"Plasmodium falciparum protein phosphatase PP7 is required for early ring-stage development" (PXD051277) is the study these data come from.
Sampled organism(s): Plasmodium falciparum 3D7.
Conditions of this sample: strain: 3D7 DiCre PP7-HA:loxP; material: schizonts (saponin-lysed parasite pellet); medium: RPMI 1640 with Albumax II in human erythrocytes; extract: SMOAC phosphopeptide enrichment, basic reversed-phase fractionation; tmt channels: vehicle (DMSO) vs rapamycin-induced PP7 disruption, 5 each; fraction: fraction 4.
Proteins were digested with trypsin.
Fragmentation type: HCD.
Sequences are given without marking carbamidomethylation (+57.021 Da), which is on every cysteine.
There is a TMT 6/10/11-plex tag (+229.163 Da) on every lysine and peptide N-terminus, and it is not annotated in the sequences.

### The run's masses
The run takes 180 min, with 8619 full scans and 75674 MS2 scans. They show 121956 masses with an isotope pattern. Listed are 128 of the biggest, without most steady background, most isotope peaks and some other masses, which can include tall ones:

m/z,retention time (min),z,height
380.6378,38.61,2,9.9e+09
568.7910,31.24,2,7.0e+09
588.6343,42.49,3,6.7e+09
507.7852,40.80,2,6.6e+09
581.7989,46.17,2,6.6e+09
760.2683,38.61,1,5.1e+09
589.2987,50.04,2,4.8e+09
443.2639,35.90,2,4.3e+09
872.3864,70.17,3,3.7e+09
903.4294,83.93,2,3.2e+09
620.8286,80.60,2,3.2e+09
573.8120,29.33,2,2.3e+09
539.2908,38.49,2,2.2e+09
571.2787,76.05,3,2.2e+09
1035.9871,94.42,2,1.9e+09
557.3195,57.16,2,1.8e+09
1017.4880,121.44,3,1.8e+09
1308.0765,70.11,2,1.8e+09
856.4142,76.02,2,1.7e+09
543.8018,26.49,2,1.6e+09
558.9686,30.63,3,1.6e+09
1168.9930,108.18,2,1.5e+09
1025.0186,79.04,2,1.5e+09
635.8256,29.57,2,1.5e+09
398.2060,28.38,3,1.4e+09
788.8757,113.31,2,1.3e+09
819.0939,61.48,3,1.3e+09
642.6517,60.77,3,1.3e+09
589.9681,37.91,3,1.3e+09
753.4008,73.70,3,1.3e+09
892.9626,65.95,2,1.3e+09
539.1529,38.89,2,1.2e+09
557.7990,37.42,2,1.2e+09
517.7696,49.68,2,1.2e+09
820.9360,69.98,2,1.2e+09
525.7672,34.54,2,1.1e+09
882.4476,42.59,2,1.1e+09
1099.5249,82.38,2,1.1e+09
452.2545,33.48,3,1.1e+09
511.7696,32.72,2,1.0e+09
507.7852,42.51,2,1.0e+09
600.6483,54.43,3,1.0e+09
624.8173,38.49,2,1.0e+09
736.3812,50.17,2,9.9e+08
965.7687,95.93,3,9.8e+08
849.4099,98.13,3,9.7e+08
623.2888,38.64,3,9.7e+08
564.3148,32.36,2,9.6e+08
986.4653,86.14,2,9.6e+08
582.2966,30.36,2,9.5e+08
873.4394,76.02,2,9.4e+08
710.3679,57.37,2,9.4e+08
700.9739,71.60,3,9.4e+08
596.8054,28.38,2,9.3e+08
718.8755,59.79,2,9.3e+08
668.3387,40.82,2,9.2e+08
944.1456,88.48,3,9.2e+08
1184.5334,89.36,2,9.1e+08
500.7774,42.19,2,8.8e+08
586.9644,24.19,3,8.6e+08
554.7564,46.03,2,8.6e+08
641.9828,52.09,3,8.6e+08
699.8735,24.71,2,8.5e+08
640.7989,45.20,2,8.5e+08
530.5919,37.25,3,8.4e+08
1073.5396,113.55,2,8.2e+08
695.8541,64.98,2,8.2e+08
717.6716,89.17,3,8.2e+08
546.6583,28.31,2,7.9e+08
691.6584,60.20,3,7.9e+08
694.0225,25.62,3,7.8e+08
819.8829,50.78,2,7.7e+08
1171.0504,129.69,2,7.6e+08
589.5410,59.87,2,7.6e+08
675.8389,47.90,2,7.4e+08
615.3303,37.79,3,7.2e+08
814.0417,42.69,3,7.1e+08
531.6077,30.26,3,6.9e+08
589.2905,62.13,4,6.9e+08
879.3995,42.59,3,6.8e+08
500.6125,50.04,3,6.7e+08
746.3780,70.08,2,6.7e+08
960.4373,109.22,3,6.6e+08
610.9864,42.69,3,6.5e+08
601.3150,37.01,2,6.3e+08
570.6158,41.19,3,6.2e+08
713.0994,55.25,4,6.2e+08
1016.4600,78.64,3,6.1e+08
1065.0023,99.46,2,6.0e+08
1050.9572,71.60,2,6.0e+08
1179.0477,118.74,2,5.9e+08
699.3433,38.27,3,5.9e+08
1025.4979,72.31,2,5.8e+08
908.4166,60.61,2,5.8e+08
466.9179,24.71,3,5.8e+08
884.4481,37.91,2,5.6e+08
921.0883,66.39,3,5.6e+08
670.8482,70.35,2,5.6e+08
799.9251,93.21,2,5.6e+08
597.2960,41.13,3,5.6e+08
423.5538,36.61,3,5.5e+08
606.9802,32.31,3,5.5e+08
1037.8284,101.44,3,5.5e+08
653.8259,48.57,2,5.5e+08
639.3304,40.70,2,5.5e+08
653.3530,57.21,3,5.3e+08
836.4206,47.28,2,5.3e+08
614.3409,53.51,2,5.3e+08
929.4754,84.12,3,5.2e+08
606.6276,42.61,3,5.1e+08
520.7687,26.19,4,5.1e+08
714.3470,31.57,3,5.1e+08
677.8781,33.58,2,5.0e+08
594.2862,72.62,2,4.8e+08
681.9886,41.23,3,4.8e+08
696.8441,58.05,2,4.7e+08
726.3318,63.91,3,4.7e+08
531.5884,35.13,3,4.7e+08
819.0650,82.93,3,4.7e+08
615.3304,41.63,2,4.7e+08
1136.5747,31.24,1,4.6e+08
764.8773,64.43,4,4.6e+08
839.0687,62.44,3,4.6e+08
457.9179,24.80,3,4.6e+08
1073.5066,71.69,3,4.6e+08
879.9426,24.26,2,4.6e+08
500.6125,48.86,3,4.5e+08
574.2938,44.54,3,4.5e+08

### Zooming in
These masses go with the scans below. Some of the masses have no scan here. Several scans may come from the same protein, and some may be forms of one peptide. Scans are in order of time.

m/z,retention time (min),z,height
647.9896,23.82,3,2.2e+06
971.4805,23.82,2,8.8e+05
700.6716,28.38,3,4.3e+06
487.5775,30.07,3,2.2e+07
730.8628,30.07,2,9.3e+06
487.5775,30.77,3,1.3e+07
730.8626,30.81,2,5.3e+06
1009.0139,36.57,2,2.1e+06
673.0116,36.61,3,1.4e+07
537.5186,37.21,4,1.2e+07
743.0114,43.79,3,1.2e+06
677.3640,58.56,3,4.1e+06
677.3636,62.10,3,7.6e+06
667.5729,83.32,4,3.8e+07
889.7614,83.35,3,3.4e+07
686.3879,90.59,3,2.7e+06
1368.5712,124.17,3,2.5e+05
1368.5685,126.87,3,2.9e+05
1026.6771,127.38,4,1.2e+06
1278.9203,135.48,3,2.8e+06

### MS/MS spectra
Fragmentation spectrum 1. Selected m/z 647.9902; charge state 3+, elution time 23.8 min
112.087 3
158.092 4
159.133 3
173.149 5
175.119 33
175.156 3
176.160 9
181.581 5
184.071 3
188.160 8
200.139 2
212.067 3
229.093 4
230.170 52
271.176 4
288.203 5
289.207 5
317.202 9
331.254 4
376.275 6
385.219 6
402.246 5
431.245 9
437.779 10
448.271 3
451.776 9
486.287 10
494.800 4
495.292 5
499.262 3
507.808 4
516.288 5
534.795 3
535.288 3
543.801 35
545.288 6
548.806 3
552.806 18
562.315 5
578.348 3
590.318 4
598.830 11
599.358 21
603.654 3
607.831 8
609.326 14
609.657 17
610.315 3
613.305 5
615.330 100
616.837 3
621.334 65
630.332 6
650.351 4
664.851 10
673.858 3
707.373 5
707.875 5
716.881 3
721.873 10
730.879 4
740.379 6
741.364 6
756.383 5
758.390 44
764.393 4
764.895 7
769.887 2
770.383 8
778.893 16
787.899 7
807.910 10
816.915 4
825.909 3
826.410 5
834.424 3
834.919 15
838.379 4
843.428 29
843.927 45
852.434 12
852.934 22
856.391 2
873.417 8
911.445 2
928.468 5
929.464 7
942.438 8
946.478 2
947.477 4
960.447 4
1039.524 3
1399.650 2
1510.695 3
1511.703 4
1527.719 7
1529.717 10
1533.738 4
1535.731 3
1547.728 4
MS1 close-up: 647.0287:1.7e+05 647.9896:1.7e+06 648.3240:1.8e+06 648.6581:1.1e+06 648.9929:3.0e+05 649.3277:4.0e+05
Fragment assignments: R-17 immonium (112.087), y1-17 (158.092), y1 (175.119), internal-NN (229.093), tag ion (230.170), y2-17 (271.176), y2 (288.203), a1 (289.207), b1 (317.202), y3-17 (385.219), y3 (402.246), b2 (431.245), b4^2 (451.776), b5-98^2 (486.287), y4-17 (499.262), y4 (516.288), b6-98^2 (543.801), b3 (545.288), b7-98^2 (607.831), y5-17 (613.305), parent-98^3 (615.330), y5 (630.332), y9-98^2 (650.351), b8-98^2 (664.851), y10-98^2 (707.373), y10-98^2+i (707.875), b9-98^2 (721.873), y6-17 (741.364), y6 (758.390), y11-98^2 (764.393), y11-98^2+i (764.895), b10-98^2 (778.893), y7-17 (856.391), y7 (873.417), y8-98 (942.438), y10 (1511.703)
Candidates:
1) SNNKS[Phospho]DQNNNIR (high, 99%)
Protein: Uncharacterized protein (PF3D7_1312800, Q8IEJ4)

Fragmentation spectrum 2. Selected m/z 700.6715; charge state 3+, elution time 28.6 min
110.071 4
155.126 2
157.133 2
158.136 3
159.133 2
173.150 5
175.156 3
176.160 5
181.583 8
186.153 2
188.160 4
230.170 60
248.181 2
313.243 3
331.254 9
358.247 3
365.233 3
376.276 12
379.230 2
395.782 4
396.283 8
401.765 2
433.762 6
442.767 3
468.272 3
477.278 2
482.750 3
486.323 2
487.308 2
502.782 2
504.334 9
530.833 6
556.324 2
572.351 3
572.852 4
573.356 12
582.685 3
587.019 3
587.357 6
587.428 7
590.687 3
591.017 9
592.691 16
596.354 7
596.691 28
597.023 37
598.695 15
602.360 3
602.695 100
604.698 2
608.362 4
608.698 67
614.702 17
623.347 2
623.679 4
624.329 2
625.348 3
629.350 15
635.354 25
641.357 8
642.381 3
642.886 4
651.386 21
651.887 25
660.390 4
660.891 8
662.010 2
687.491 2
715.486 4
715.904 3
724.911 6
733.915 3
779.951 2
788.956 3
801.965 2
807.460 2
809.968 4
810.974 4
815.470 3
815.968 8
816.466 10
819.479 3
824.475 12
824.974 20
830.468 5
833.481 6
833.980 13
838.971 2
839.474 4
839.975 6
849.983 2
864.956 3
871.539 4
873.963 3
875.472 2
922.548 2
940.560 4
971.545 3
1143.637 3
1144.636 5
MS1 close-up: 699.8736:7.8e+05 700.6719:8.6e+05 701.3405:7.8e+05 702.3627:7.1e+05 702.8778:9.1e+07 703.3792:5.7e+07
Fragment assignments: H immonium (110.071), tag ion (230.170), b2^2 (358.247), y4-98^2 (365.233), y1 (376.276), b3^2 (401.765), y5-98^2 (433.762), y5^2 (482.750), y2-18 (486.323), y2-17 (487.308), y2 (504.334), y3-98 (573.356), b1 (587.428), a2 (687.491), b2 (715.486), b4-98 (871.539)
Candidates:
1) KQSS[Phospho]S[Phospho]HRS[Phospho]QK (medium, 70%)
2) KQS[Phospho]SS[Phospho]HRS[Phospho]QK (very low, 15%)
3) anything else (very low, 15%)
The peaks do not settle the modification site.
Protein: Uncharacterized protein (PF3D7_1312800, Q8IEJ4)

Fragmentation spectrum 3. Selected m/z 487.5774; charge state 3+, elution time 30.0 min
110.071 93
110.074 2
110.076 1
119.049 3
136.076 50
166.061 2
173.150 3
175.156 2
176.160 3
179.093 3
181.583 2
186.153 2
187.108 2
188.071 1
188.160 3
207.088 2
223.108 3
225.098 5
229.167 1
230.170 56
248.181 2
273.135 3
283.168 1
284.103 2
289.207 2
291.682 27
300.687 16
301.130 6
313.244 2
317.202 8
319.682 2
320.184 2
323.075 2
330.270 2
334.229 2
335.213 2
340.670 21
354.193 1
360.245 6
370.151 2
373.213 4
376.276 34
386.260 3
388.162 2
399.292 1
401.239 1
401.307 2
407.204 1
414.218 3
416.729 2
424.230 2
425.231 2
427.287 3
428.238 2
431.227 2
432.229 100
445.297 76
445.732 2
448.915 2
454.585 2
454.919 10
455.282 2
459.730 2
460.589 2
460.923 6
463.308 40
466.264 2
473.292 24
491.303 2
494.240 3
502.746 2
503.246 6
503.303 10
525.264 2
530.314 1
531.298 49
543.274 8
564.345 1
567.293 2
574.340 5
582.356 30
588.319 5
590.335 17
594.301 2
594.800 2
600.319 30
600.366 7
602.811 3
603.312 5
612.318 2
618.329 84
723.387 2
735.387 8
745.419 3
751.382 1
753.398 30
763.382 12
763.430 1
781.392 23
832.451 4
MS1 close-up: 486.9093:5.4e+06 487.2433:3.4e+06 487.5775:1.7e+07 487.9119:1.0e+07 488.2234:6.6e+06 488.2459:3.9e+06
Fragment assignments: H immonium (110.071), Y immonium (136.076), internal-VS (187.108), tag ion (230.170), internal-YH-28 (273.135), a1 (289.207), y3-98^2 (291.682), internal-YH (301.130), b1 (317.202), y3^2 (340.670), internal-SYH-18 (370.151), y4-98^2 (373.213), y1 (376.276), internal-SYH (388.162), b2-18 (414.218), y5-98^2 (416.729), b2 (432.229), y2-98 (445.297), parent-98^3 (454.919), b6^2 (459.730), y6-98^2 (466.264), b7-98^2 (494.240), a3 (503.303), y2-18 (525.264), b3 (531.298), y2 (543.274), y3-98 (582.356), a4 (590.335), b4-18 (600.319), b4 (618.329), y4-98 (745.419), a5 (753.398), b5-18 (763.382), b5 (781.392), y5-98 (832.451)
Candidates:
1) SDVSYHS[Phospho]K (high, 99%)
Protein: Uncharacterized protein (PF3D7_1312800, Q8IEJ4)

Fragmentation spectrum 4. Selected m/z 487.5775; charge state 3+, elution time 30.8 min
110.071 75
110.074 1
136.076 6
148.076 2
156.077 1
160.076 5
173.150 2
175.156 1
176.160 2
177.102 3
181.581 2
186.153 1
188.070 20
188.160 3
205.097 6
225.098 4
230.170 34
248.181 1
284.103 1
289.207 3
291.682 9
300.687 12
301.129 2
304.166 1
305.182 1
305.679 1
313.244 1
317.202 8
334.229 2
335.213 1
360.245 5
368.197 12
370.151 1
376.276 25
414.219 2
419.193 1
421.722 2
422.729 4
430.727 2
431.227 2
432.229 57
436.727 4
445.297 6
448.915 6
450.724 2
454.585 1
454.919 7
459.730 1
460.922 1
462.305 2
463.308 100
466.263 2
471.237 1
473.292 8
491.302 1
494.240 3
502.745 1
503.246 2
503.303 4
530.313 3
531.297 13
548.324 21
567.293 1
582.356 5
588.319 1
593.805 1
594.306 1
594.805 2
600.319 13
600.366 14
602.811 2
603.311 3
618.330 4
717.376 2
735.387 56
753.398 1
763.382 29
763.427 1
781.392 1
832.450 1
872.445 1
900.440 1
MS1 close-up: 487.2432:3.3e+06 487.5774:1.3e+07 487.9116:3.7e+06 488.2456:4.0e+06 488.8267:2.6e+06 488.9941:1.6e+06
Same precursor as scan 3. A modification may sit on another residue here, which would move the fragments between the two sites. The peaks in common include scan 3's b1, b2, b3 and y1.
Fragment assignments: H immonium (110.071), Y immonium (136.076), internal-HS (225.098), tag ion (230.170), a1 (289.207), y3-18^2 (291.682), y3^2 (300.687), internal-YH (301.129), b1 (317.202), y1 (376.276), b2-18 (414.219), b2 (432.229), y2-18 (445.297), b6-98^2 (450.724), parent-98^3 (454.919), y2 (463.308), y6-98^2 (466.263), b7-98^2 (494.240), a3 (503.303), b3 (531.297), y3-18 (582.356), b4-98 (600.319), y3 (600.366), b5-98 (763.382), y4 (763.427), y5-98 (832.450), b6-98 (900.440)
Candidates:
1) SDVS[Phospho]YHSK (high, 99%)
Protein: Uncharacterized protein (PF3D7_1312800, Q8IEJ4)

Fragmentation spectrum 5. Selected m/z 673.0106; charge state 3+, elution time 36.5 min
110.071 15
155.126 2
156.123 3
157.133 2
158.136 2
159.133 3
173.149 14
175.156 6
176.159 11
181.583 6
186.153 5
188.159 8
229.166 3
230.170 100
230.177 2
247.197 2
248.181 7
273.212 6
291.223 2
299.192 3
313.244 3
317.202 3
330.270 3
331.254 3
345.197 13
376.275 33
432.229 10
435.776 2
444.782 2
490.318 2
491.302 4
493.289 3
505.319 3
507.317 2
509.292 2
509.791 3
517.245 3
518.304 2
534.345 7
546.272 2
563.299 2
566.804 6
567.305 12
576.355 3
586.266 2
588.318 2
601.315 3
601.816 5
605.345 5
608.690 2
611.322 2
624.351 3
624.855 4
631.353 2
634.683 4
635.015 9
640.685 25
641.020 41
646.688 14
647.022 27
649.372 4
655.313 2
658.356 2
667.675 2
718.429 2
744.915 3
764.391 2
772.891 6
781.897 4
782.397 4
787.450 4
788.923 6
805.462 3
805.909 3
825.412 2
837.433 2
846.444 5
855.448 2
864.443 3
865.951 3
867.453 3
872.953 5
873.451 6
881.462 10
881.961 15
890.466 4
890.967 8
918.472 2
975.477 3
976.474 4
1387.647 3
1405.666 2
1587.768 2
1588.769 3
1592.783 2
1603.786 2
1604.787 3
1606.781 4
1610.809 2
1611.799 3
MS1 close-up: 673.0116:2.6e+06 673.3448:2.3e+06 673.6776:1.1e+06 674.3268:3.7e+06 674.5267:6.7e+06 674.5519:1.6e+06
Fragment assignments: tag ion (230.170), b1 (317.202), y1 (376.275), b2 (432.229), y2 (491.302), b5^2 (509.292), b3 (546.272), b6^2 (566.804), y3-17 (588.318), b7-98^2 (601.315), b7-98^2+i (601.816), y3 (605.345), y4 (718.429), y5-98 (787.450)
Candidates:
1) SDNKNDS[Phospho]INDK (fairly high, 90%)
Protein: Uncharacterized protein (PF3D7_1312800, Q8IEJ4)

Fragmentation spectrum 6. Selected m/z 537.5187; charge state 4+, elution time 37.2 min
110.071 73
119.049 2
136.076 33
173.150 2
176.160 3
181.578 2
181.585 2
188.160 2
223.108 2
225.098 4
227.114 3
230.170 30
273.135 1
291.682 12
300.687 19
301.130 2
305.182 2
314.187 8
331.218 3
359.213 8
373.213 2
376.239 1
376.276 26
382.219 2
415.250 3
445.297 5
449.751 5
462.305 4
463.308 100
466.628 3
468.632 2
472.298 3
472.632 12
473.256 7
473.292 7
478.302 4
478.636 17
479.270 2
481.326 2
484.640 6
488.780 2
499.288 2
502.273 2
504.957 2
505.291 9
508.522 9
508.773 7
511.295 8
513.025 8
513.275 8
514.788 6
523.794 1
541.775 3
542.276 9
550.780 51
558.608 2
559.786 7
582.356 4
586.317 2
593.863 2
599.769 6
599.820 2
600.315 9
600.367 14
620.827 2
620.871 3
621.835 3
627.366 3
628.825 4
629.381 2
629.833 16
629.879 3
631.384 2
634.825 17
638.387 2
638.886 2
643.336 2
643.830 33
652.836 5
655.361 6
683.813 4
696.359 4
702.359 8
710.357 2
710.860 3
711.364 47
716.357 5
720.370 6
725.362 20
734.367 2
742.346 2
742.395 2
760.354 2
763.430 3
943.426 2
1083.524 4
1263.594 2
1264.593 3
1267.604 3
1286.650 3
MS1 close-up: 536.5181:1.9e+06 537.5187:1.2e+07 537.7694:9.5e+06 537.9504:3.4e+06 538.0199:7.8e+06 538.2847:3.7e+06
Against scan 4, this peptide measures about 686.34 Da heavier. Shared peaks include scan 4's y1, y2, y3, y3^2 and y4.
Fragment assignments: H immonium (110.071), Y immonium (136.076), internal-HS (225.098), tag ion (230.170), internal-YH-28 (273.135), y3-18^2 (291.682), y3^2 (300.687), internal-YH (301.130), a1 (331.218), b1 (359.213), y4-18^2 (373.213), y1 (376.276), y4^2 (382.219), y2-18 (445.297), b6-98^2 (449.751), y2 (463.308), b2 (473.256), parent-98^4 (513.025), parent-98^4+i (513.275), b3-98 (542.276), b8-98^2 (550.780), y3-18 (582.356), b8^2 (599.769), b9-98^2 (600.315), y3 (600.367), b10-98^2 (643.830), b4-98 (655.361), b10-18^2 (683.813), parent^3 (716.357), b11-98^2 (725.362), b5-98 (742.395), y4 (763.430), b10-98 (1286.650)
Candidates:
1) ENS[Phospho]LSRSDVSYHSK (medium, 80%)
2) ENSLS[Phospho]RSDVSYHSK (very low, 15%)
The peaks do not settle the modification site.
Protein: Uncharacterized protein (PF3D7_1312800, Q8IEJ4)

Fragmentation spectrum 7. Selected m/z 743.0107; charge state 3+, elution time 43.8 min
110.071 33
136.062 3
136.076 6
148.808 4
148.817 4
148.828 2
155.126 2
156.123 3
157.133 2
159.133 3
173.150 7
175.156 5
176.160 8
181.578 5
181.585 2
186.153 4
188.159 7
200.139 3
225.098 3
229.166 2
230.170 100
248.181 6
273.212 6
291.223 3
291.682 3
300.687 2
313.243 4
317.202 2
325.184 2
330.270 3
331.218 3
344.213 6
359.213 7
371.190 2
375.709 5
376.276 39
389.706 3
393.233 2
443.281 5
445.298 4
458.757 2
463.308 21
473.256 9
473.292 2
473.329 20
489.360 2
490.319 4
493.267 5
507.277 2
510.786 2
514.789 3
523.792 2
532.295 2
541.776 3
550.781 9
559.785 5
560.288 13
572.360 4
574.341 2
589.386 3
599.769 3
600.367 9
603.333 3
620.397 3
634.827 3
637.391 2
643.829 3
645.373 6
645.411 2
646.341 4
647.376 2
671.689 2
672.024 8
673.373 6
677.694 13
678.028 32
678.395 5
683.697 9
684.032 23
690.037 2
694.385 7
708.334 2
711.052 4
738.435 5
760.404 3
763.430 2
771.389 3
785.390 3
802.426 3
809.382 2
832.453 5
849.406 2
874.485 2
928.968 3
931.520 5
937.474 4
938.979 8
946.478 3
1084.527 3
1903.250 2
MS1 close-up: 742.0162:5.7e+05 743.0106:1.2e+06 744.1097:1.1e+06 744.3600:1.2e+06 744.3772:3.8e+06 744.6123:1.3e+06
Compared with scan 4, the neutral mass is about 766.30 Da heavier. The peaks in common include that scan's y1, y2, y3, y3^2 and y4.
Fragment assignments: H immonium (110.071), Y immonium (136.076), tag ion (230.170), y3-18^2 (291.682), y3^2 (300.687), a1 (331.218), b1 (359.213), y1 (376.276), y2-18 (445.298), b6^2 (458.757), y2 (463.308), b2 (473.256), b7-98^2 (493.267), a3 (532.295), b8-98^2 (550.781), b3 (560.288), b8^2 (599.769), y3 (600.367), a4 (645.373), b4 (673.373), b5 (760.404), y4 (763.430), y11-98^2 (785.390), y5-98 (832.453), y6-98 (931.520)
Candidates:
1) ENSLSRS[Phospho]DVS[Phospho]YHSK (high, 98%)
Protein: Uncharacterized protein (PF3D7_1312800, Q8IEJ4)

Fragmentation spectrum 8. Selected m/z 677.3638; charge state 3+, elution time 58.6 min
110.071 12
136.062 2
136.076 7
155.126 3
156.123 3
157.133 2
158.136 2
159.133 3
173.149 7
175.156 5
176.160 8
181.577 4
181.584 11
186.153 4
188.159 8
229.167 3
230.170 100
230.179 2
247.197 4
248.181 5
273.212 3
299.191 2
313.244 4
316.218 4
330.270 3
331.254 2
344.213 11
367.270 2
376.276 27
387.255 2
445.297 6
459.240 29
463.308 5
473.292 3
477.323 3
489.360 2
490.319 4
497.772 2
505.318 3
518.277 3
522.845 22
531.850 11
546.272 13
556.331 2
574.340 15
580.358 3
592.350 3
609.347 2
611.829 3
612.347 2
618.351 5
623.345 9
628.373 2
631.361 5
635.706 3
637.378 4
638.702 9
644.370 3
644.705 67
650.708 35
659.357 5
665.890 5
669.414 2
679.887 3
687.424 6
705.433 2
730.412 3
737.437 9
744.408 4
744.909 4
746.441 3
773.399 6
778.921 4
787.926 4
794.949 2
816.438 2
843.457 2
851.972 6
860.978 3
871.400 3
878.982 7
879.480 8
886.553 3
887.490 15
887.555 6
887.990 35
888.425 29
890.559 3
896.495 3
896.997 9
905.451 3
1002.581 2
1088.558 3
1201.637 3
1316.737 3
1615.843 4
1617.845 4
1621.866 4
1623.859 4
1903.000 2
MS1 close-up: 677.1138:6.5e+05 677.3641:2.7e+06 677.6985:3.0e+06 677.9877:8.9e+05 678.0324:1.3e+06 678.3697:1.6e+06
Fragment assignments: tag ion (230.170), a1 (316.218), b1 (344.213), y1 (376.276), y2-98 (445.297), b2 (459.240), a3 (518.277), y5-98^2 (522.845), b3 (546.272), y3-98 (574.340), y6-98^2 (580.358), b7^2 (623.345), a4 (631.361), y7-98^2 (637.378), parent-98^3 (644.705), b4 (659.357), b8^2 (679.887), y4-98 (687.424), y9-98^2 (737.437), b9^2 (744.408), b9^2+i (744.909), b5 (773.399), b10-98^2 (778.921), y10-98^2 (794.949), b6-17 (871.400), b6 (888.425)
Candidates:
1) NDSINDKIES[Phospho]K (high, 99%)
Protein: Uncharacterized protein (PF3D7_1312800, Q8IEJ4)

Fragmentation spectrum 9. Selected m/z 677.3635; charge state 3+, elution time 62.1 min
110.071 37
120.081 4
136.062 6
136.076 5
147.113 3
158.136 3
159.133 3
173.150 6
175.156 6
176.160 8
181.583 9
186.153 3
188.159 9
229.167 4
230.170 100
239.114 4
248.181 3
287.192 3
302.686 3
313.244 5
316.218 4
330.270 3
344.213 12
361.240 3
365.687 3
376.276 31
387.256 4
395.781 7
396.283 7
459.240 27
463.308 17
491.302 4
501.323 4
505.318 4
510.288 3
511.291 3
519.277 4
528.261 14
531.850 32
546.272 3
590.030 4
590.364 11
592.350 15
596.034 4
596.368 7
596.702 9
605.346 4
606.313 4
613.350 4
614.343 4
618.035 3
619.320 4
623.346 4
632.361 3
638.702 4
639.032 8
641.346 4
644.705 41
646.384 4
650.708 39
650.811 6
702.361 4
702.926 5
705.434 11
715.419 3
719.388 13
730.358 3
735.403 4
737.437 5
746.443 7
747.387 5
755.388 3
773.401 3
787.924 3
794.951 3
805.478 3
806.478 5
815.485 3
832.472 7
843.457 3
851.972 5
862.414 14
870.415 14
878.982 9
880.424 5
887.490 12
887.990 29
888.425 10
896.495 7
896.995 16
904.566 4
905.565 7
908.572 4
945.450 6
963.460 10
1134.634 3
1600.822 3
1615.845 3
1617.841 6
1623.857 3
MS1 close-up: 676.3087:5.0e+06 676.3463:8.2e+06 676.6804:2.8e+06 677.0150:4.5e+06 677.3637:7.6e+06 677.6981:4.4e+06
The same precursor as scan 8, but 3 min later. A modification may sit on another residue here, which would move the fragments between the two sites. Recurring here: scan 8's b1, b2 and y1.
Fragment assignments: tag ion (230.170), a1 (316.218), b1 (344.213), y1 (376.276), b2 (459.240), y2 (463.308), b3-98 (528.261), y5^2 (531.850), y3 (592.350), b7-98^2 (614.343), b4-98 (641.346), parent-98^3 (644.705), y7^2 (646.384), y8^2 (702.926), y4 (705.434), internal-DKIE (715.419), b9-98^2 (735.403), y9-98^2 (737.437), b5-98 (755.388), y10-98^2 (794.951), b6-98 (870.415)
Candidates:
1) NDS[Phospho]INDKIESK (high, 99%)
Protein: Uncharacterized protein (PF3D7_1312800, Q8IEJ4)

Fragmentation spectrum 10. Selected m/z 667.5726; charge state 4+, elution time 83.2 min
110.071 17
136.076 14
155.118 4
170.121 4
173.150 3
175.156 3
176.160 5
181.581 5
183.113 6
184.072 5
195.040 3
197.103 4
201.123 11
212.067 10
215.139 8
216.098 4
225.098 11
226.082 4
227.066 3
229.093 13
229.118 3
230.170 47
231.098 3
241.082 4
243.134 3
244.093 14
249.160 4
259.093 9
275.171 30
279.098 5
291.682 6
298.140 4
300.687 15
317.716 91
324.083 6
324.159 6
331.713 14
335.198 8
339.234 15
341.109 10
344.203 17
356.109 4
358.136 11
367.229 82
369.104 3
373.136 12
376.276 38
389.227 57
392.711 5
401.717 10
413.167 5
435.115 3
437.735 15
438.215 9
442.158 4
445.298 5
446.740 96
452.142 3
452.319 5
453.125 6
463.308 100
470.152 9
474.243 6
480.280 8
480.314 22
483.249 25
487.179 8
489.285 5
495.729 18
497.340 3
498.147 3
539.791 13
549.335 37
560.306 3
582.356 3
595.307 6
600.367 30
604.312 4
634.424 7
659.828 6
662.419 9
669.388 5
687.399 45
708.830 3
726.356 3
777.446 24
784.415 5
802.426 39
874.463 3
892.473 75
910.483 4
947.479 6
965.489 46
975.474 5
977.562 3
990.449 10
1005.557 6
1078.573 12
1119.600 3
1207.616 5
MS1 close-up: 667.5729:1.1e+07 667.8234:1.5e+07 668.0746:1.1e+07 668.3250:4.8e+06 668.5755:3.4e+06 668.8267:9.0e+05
Fragment assignments: H immonium (110.071), Y immonium (136.076), internal-SH-28 (197.103), internal-LD-28 (201.123), internal-EI-28 (215.139), internal-NE-28 (216.098), internal-SH (225.098), internal-NE-18 (226.082), internal-NN (229.093), internal-LD (229.118), tag ion (230.170), internal-EE-28 (231.098), internal-EE-18 (241.082), internal-EI (243.134), internal-NE (244.093), internal-EE (259.093), b3-98^2 (275.171), internal-YD (279.098), y3-18^2 (291.682), y3^2 (300.687), b3^2 (324.159), b4-98^2 (331.713), y4-18^2 (335.198), a1 (339.234), y4^2 (344.203), internal-NNE (358.136), b1 (367.229), internal-NEE (373.136), y1 (376.276), b5-98^2 (389.227), y5-18^2 (392.711), y5^2 (401.717), b5^2 (438.215), y2-18 (445.298), b6-98^2 (446.740), a2 (452.319), y2 (463.308), y6-18^2 (474.243), b2 (480.314), y6^2 (483.249), internal-NNEE (487.179), b6^2 (495.729), y7^2 (539.791), b3-98 (549.335), b8-98^2 (560.306), y3-18 (582.356), y8-18^2 (595.307), y3 (600.367), y8^2 (604.312), y9-18^2 (659.828), b4-98 (662.419), y4-18 (669.388), y4 (687.399), b5-98 (777.446), y5-18 (784.415), y5 (802.426), b6-98 (892.473), y6-18 (947.479), y6 (965.489), b6 (990.449), b7-98 (1005.557), y7 (1078.573), b8-98 (1119.600), y8 (1207.616)
Candidates:
1) HIS[Phospho]LDDINNEEIYDSHSK (high, 99%)
Protein: Uncharacterized protein (PF3D7_1312800, Q8IEJ4)

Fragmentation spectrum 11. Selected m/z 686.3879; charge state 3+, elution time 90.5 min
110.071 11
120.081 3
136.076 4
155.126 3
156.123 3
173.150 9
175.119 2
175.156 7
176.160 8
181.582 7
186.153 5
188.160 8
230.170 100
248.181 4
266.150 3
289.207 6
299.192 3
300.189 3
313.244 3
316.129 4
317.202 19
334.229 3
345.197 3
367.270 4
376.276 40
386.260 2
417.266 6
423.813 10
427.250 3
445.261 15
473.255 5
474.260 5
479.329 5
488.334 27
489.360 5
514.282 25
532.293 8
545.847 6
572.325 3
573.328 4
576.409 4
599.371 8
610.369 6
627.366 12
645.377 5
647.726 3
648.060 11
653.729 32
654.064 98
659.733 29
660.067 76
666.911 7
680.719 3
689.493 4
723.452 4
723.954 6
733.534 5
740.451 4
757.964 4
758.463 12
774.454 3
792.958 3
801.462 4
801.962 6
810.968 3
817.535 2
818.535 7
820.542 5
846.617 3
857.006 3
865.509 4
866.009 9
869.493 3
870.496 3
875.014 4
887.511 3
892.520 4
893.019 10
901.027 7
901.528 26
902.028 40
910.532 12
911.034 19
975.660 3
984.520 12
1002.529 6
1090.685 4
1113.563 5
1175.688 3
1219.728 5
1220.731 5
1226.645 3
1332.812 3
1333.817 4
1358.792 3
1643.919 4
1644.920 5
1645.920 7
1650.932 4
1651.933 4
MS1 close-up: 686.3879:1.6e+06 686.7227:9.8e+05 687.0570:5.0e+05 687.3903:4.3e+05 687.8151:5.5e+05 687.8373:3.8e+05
Fragment assignments: tag ion (230.170), a1 (289.207), b1 (317.202), y2^2 (367.270), y1 (376.276), a2 (417.266), y3^2 (423.813), b2-18 (427.250), b2 (445.261), y4-18^2 (479.329), y4^2 (488.334), b3-98 (514.282), y5^2 (545.847), y6^2 (610.369), b4-98 (627.366), parent-98^3 (653.729), y7^2 (666.911), parent-17^3 (680.719), y8^2 (723.452), y8^2+i (723.954), y2 (733.534), b5-98 (740.451), y9-98^2 (757.964), y3 (846.617), b6-98 (869.493), b6-98+i (870.496), y4 (975.660), b7-98 (984.520), y5 (1090.685), b8-98 (1113.563), y6 (1219.728), y6+i (1220.731), b9-98 (1226.645), y7 (1332.812), y7+i (1333.817)
Candidates:
1) SQS[Phospho]IIEDELKK (high, 99%)
Protein: Uncharacterized protein (PF3D7_1312800, Q8IEJ4)

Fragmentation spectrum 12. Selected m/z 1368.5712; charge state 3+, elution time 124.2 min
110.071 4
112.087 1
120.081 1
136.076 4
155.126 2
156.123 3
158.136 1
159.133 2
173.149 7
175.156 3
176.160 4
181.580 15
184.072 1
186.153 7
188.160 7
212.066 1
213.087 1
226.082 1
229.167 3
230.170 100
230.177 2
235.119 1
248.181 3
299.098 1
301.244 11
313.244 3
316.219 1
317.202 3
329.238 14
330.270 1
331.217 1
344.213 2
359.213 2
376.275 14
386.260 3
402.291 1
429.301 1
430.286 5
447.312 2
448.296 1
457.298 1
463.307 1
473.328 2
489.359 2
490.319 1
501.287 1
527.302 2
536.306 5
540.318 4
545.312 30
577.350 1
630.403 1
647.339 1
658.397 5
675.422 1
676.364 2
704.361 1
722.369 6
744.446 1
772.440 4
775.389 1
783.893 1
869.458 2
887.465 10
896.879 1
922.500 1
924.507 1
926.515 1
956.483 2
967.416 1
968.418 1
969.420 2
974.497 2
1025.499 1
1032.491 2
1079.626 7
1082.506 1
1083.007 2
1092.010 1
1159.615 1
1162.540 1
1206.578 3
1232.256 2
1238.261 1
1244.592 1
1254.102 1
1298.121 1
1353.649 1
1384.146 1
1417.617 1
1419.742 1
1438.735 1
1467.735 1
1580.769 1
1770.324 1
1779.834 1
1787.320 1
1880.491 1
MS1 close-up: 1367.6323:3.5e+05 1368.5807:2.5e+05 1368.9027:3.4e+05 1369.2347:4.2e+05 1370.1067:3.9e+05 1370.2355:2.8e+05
Fragment assignments: R-17 immonium (112.087), F immonium (120.081), Y immonium (136.076), tag ion (230.170), a1 (301.244), b1 (329.238), y1 (376.275), a2 (402.291), b2 (430.286), b3-18 (527.302), y2 (536.306), y5^2 (540.318), b3 (545.312), a4 (630.403), y3-18 (647.339), b4 (658.397), y4-18 (704.361), y4 (722.369), a5 (744.446), b5 (772.440), y9^2 (783.893), b6-18 (869.458), b6 (887.465), b7-18 (956.483), y12^2 (968.418), b7 (974.497), y5 (1079.626), b9-98 (1206.578), b10-98 (1353.649), b12-98 (1580.769)
Candidates:
1) VTDLNDSYS[Phospho]FLNS[Phospho]S[Phospho]RSS[Phospho]DEENDKGECK (very low, 25%)
2) VTDLNDSYS[Phospho]FLNS[Phospho]S[Phospho]RS[Phospho]SDEENDKGECK (very low, 20%)
3) VTDLNDSYS[Phospho]FLNSS[Phospho]RS[Phospho]S[Phospho]DEENDKGECK (very low, 20%)
4) VTDLNDSYS[Phospho]FLNS[Phospho]SRS[Phospho]S[Phospho]DEENDKGECK (very low, 20%)
5) anything else (very low, 15%)
The peaks do not settle the modification site.
Protein: Uncharacterized protein (PF3D7_1312800, Q8IEJ4), if the peptide is right

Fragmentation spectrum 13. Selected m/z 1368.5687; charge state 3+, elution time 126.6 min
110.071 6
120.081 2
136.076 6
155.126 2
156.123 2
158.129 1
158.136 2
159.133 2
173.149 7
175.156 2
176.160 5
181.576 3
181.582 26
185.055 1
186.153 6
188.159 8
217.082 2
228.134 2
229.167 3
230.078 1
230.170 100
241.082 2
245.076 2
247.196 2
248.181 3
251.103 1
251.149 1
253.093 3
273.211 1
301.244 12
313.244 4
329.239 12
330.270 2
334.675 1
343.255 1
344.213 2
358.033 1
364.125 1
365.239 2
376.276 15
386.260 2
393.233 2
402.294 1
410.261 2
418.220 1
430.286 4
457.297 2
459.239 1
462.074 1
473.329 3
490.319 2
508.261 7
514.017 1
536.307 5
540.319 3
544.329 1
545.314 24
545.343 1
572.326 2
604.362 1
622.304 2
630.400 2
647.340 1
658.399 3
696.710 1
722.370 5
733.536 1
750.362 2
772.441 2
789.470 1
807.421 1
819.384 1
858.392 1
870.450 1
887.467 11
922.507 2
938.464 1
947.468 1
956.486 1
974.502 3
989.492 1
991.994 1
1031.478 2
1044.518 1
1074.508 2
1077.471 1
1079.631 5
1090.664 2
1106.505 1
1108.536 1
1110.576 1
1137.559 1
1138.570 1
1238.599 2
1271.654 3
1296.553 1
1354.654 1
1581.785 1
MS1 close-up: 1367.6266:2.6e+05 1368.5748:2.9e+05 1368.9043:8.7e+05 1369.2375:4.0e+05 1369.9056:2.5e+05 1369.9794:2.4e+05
Fragment assignments: F immonium (120.081), Y immonium (136.076), tag ion (230.170), a1 (301.244), b1 (329.239), y1 (376.276), a2 (402.294), b2 (430.286), y2 (536.307), y5^2 (540.319), internal-KGE (544.329), b3 (545.314), a4 (630.400), y3-18 (647.340), b4 (658.399), y4 (722.370), b5 (772.441), b6 (887.467), b7-18 (956.486), b7 (974.502), y5 (1079.631), b8 (1137.559), b8+i (1138.570)
Candidates:
1) VTDLNDSYS[Phospho]FLNS[Phospho]SRS[Phospho]S[Phospho]DEENDKGECK (very low, 15%)
2) VTDLNDSYS[Phospho]FLNSS[Phospho]RS[Phospho]S[Phospho]DEENDKGECK (very low, 15%)
3) VTDLNDSYS[Phospho]FLNS[Phospho]S[Phospho]RSS[Phospho]DEENDKGECK (very low, 15%)
4) VTDLNDSYS[Phospho]FLNS[Phospho]S[Phospho]RS[Phospho]SDEENDKGECK (very low, 10%)
5) anything else (low, 45%)
The peaks do not settle the modification site.
Protein: Uncharacterized protein (PF3D7_1312800, Q8IEJ4), if the peptide is right

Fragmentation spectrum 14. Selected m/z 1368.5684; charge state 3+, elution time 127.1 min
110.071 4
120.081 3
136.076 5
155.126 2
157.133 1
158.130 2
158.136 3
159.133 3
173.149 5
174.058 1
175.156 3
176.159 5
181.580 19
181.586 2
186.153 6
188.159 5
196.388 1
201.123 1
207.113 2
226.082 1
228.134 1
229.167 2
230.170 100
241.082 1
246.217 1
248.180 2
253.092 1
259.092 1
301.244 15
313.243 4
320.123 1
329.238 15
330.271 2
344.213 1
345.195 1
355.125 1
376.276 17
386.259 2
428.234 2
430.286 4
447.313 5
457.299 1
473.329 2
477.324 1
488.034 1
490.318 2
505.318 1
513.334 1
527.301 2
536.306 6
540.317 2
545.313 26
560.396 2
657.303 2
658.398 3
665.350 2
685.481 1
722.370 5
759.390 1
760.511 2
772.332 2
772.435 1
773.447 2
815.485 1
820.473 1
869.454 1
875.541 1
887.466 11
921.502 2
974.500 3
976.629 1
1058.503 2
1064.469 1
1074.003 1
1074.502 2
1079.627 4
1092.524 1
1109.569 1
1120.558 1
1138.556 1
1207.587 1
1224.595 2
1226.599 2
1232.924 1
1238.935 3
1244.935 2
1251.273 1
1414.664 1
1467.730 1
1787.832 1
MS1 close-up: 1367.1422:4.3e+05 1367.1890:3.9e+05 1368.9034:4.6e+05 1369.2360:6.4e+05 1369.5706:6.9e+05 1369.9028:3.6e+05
Fragment assignments: F immonium (120.081), Y immonium (136.076), tag ion (230.170), a1 (301.244), b1 (329.238), y1 (376.276), b2 (430.286), b3-18 (527.301), y2 (536.306), y5^2 (540.317), b3 (545.313), b4 (658.398), y3 (665.350), y4 (722.370), b5 (772.435), b6-18 (869.454), b6 (887.466), b7 (974.500), y5 (1079.627), b9 (1224.595), y15-17^2 (1244.935), b11-17 (1467.730)
Candidates:
1) VTDLNDSYSFLNS[Phospho]S[Phospho]RS[Phospho]S[Phospho]DEENDKGECK (low, 40%)
2) anything else (low, 60%)
Protein: Uncharacterized protein (PF3D7_1312800, Q8IEJ4), if the peptide is right

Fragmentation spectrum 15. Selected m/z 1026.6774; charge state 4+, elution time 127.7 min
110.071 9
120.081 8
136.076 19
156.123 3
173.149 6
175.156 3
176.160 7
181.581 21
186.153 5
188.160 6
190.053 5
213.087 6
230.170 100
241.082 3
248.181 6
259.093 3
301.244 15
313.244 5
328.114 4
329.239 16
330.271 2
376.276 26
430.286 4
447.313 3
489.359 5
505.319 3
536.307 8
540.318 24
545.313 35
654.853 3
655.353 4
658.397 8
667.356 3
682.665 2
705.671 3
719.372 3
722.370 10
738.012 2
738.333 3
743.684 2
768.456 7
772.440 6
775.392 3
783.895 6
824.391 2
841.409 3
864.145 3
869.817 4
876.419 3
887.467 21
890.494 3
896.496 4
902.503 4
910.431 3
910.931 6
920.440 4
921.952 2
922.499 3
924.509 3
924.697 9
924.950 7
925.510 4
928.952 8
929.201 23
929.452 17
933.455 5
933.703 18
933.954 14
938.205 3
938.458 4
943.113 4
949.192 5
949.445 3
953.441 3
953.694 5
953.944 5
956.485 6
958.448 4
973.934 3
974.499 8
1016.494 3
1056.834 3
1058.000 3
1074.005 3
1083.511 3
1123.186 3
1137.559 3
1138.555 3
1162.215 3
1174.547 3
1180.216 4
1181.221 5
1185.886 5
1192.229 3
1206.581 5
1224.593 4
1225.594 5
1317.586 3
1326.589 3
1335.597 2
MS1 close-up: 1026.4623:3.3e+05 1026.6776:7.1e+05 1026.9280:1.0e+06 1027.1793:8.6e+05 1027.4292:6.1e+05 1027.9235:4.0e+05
Fragment assignments: F immonium (120.081), Y immonium (136.076), tag ion (230.170), a1 (301.244), b1 (329.239), y1 (376.276), b2 (430.286), y2 (536.307), y5^2 (540.318), b3 (545.313), y7^2 (654.853), y7^2+i (655.353), b4 (658.397), y8^2 (719.372), y4 (722.370), b5 (772.440), y9^2 (783.895), y10^2 (841.409), b6 (887.467), b7-18 (956.485), b7 (974.499), b8 (1137.559), b8+i (1138.555), b9-18 (1206.581), b9 (1224.593), b9+i (1225.594)
Candidates:
1) VTDLNDSYSFLNS[Phospho]S[Phospho]RS[Phospho]S[Phospho]DEENDKGECK (low, 45%)
2) VTDLNDSYS[Phospho]FLNS[Phospho]S[Phospho]RSS[Phospho]DEENDKGECK (very low, 10%)
3) VTDLNDSYS[Phospho]FLNSS[Phospho]RS[Phospho]S[Phospho]DEENDKGECK (very low, 10%)
4) VTDLNDSYS[Phospho]FLNS[Phospho]SRS[Phospho]S[Phospho]DEENDKGECK (very low, 10%)
5) anything else (very low, 25%)
The peaks do not settle the modification site.
Protein: Uncharacterized protein (PF3D7_1312800, Q8IEJ4)

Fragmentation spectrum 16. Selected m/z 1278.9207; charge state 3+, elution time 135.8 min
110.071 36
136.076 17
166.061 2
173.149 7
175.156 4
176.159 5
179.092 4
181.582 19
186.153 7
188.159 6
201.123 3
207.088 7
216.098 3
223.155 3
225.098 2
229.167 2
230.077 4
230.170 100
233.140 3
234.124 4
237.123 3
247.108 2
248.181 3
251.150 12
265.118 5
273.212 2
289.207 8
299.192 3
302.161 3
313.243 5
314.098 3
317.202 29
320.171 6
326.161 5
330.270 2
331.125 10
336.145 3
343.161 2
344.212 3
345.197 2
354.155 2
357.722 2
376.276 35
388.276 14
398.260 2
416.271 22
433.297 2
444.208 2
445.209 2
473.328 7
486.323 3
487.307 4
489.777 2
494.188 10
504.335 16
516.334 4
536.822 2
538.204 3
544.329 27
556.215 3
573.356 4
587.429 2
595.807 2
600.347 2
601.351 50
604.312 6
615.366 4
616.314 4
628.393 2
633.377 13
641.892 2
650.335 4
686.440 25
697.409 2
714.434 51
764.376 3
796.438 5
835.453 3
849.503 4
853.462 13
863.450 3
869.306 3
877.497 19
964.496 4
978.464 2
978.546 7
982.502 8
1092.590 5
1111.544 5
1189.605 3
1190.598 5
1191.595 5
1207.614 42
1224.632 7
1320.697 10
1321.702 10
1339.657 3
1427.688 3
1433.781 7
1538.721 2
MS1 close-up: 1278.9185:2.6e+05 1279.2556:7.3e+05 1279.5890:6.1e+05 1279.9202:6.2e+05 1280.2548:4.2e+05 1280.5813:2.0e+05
Fragment assignments: H immonium (110.071), Y immonium (136.076), internal-TN (216.098), internal-LH-28 (223.155), internal-ND (230.077), tag ion (230.170), internal-YT-28 (237.123), internal-YT-18 (247.108), internal-LH (251.150), internal-YT (265.118), a1 (289.207), b1 (317.202), internal-TND (331.125), internal-NDI (343.161), y1 (376.276), a2 (388.276), b2-18 (398.260), b2 (416.271), internal-TNDI (444.208), y2-18 (486.323), y2-17 (487.307), internal-YTND (494.188), y2 (504.335), a3 (516.334), b3 (544.329), a4 (573.356), b4 (601.351), y8-17^2 (604.312), y3-18 (615.366), y3 (633.377), a5 (686.440), b5-17 (697.409), b5 (714.434), y4 (796.438), y5-18 (835.453), a6 (849.503), y5 (853.462), b6 (877.497), y6-18 (964.496), b7 (978.546), y6 (982.502), b8 (1092.590), y7 (1111.544), b9-18 (1189.605), b9-17 (1190.598), b9-17+i (1191.595), b9 (1207.614), y8 (1224.632), b10 (1320.697), b10+i (1321.702), y9 (1339.657), b11 (1433.781)
Candidates:
1) SVQGIYTNDIILHS[Phospho]FS[Phospho]DESDLEEGYEQK (low, 40%)
2) SVQGIYTNDIILHS[Phospho]FSDES[Phospho]DLEEGYEQK (very low, 30%)
3) SVQGIYTNDIILHSFS[Phospho]DES[Phospho]DLEEGYEQK (very low, 30%)
The peaks do not settle the modification site.
Protein: Uncharacterized protein (PF3D7_1312800, Q8IEJ4)

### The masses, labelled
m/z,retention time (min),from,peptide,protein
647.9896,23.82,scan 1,SNNKS[Phospho]DQNNNIR,Uncharacterized protein (Q8IEJ4)
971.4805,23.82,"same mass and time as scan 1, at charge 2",SNNKS[Phospho]DQNNNIR,Uncharacterized protein (Q8IEJ4)
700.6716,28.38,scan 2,KQSS[Phospho]S[Phospho]HRS[Phospho]QK (site uncertain),Uncharacterized protein (Q8IEJ4)
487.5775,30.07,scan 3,SDVSYHS[Phospho]K,Uncharacterized protein (Q8IEJ4)
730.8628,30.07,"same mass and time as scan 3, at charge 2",SDVSYHS[Phospho]K,Uncharacterized protein (Q8IEJ4)
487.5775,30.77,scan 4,SDVS[Phospho]YHSK,Uncharacterized protein (Q8IEJ4)
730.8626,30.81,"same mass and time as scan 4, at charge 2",SDVS[Phospho]YHSK,Uncharacterized protein (Q8IEJ4)
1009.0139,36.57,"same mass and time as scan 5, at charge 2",SDNKNDS[Phospho]INDK,Uncharacterized protein (Q8IEJ4)
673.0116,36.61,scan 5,SDNKNDS[Phospho]INDK,Uncharacterized protein (Q8IEJ4)
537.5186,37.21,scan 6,ENS[Phospho]LSRSDVSYHSK (site uncertain),Uncharacterized protein (Q8IEJ4)
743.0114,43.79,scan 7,ENSLSRS[Phospho]DVS[Phospho]YHSK,Uncharacterized protein (Q8IEJ4)
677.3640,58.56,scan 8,NDSINDKIES[Phospho]K,Uncharacterized protein (Q8IEJ4)
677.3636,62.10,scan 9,NDS[Phospho]INDKIESK,Uncharacterized protein (Q8IEJ4)
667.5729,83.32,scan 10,HIS[Phospho]LDDINNEEIYDSHSK,Uncharacterized protein (Q8IEJ4)
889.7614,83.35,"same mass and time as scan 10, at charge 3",HIS[Phospho]LDDINNEEIYDSHSK,Uncharacterized protein (Q8IEJ4)
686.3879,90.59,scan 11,SQS[Phospho]IIEDELKK,Uncharacterized protein (Q8IEJ4)
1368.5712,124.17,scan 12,VTDLNDSYS[Phospho]FLNS[Phospho]S[Phospho]RSS[Phospho]DEENDKGECK (only a guess),"Uncharacterized protein (Q8IEJ4), if the peptide is right"
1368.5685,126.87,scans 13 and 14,VTDLNDSYSFLNS[Phospho]S[Phospho]RS[Phospho]S[Phospho]DEENDKGECK (only a guess),"Uncharacterized protein (Q8IEJ4), if the peptide is right"
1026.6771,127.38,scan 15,VTDLNDSYSFLNS[Phospho]S[Phospho]RS[Phospho]S[Phospho]DEENDKGECK (site uncertain),Uncharacterized protein (Q8IEJ4)
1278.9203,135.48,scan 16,SVQGIYTNDIILHS[Phospho]FS[Phospho]DESDLEEGYEQK (site uncertain),Uncharacterized protein (Q8IEJ4)

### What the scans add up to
- Scans 1, 2, 3, 4, 5, 6, 7, 8, 9, 10, 11, 15 and 16: 10 peptides of Uncharacterized protein (PF3D7_1312800, Q8IEJ4). These scans cover residues 1553-1570, 1631-1657, 1697-1708, 1717-1731, 1741-1761, 1798-1811 and 1857-1884 of its 2361 residues. Scans 12, 13 and 14 may belong here too.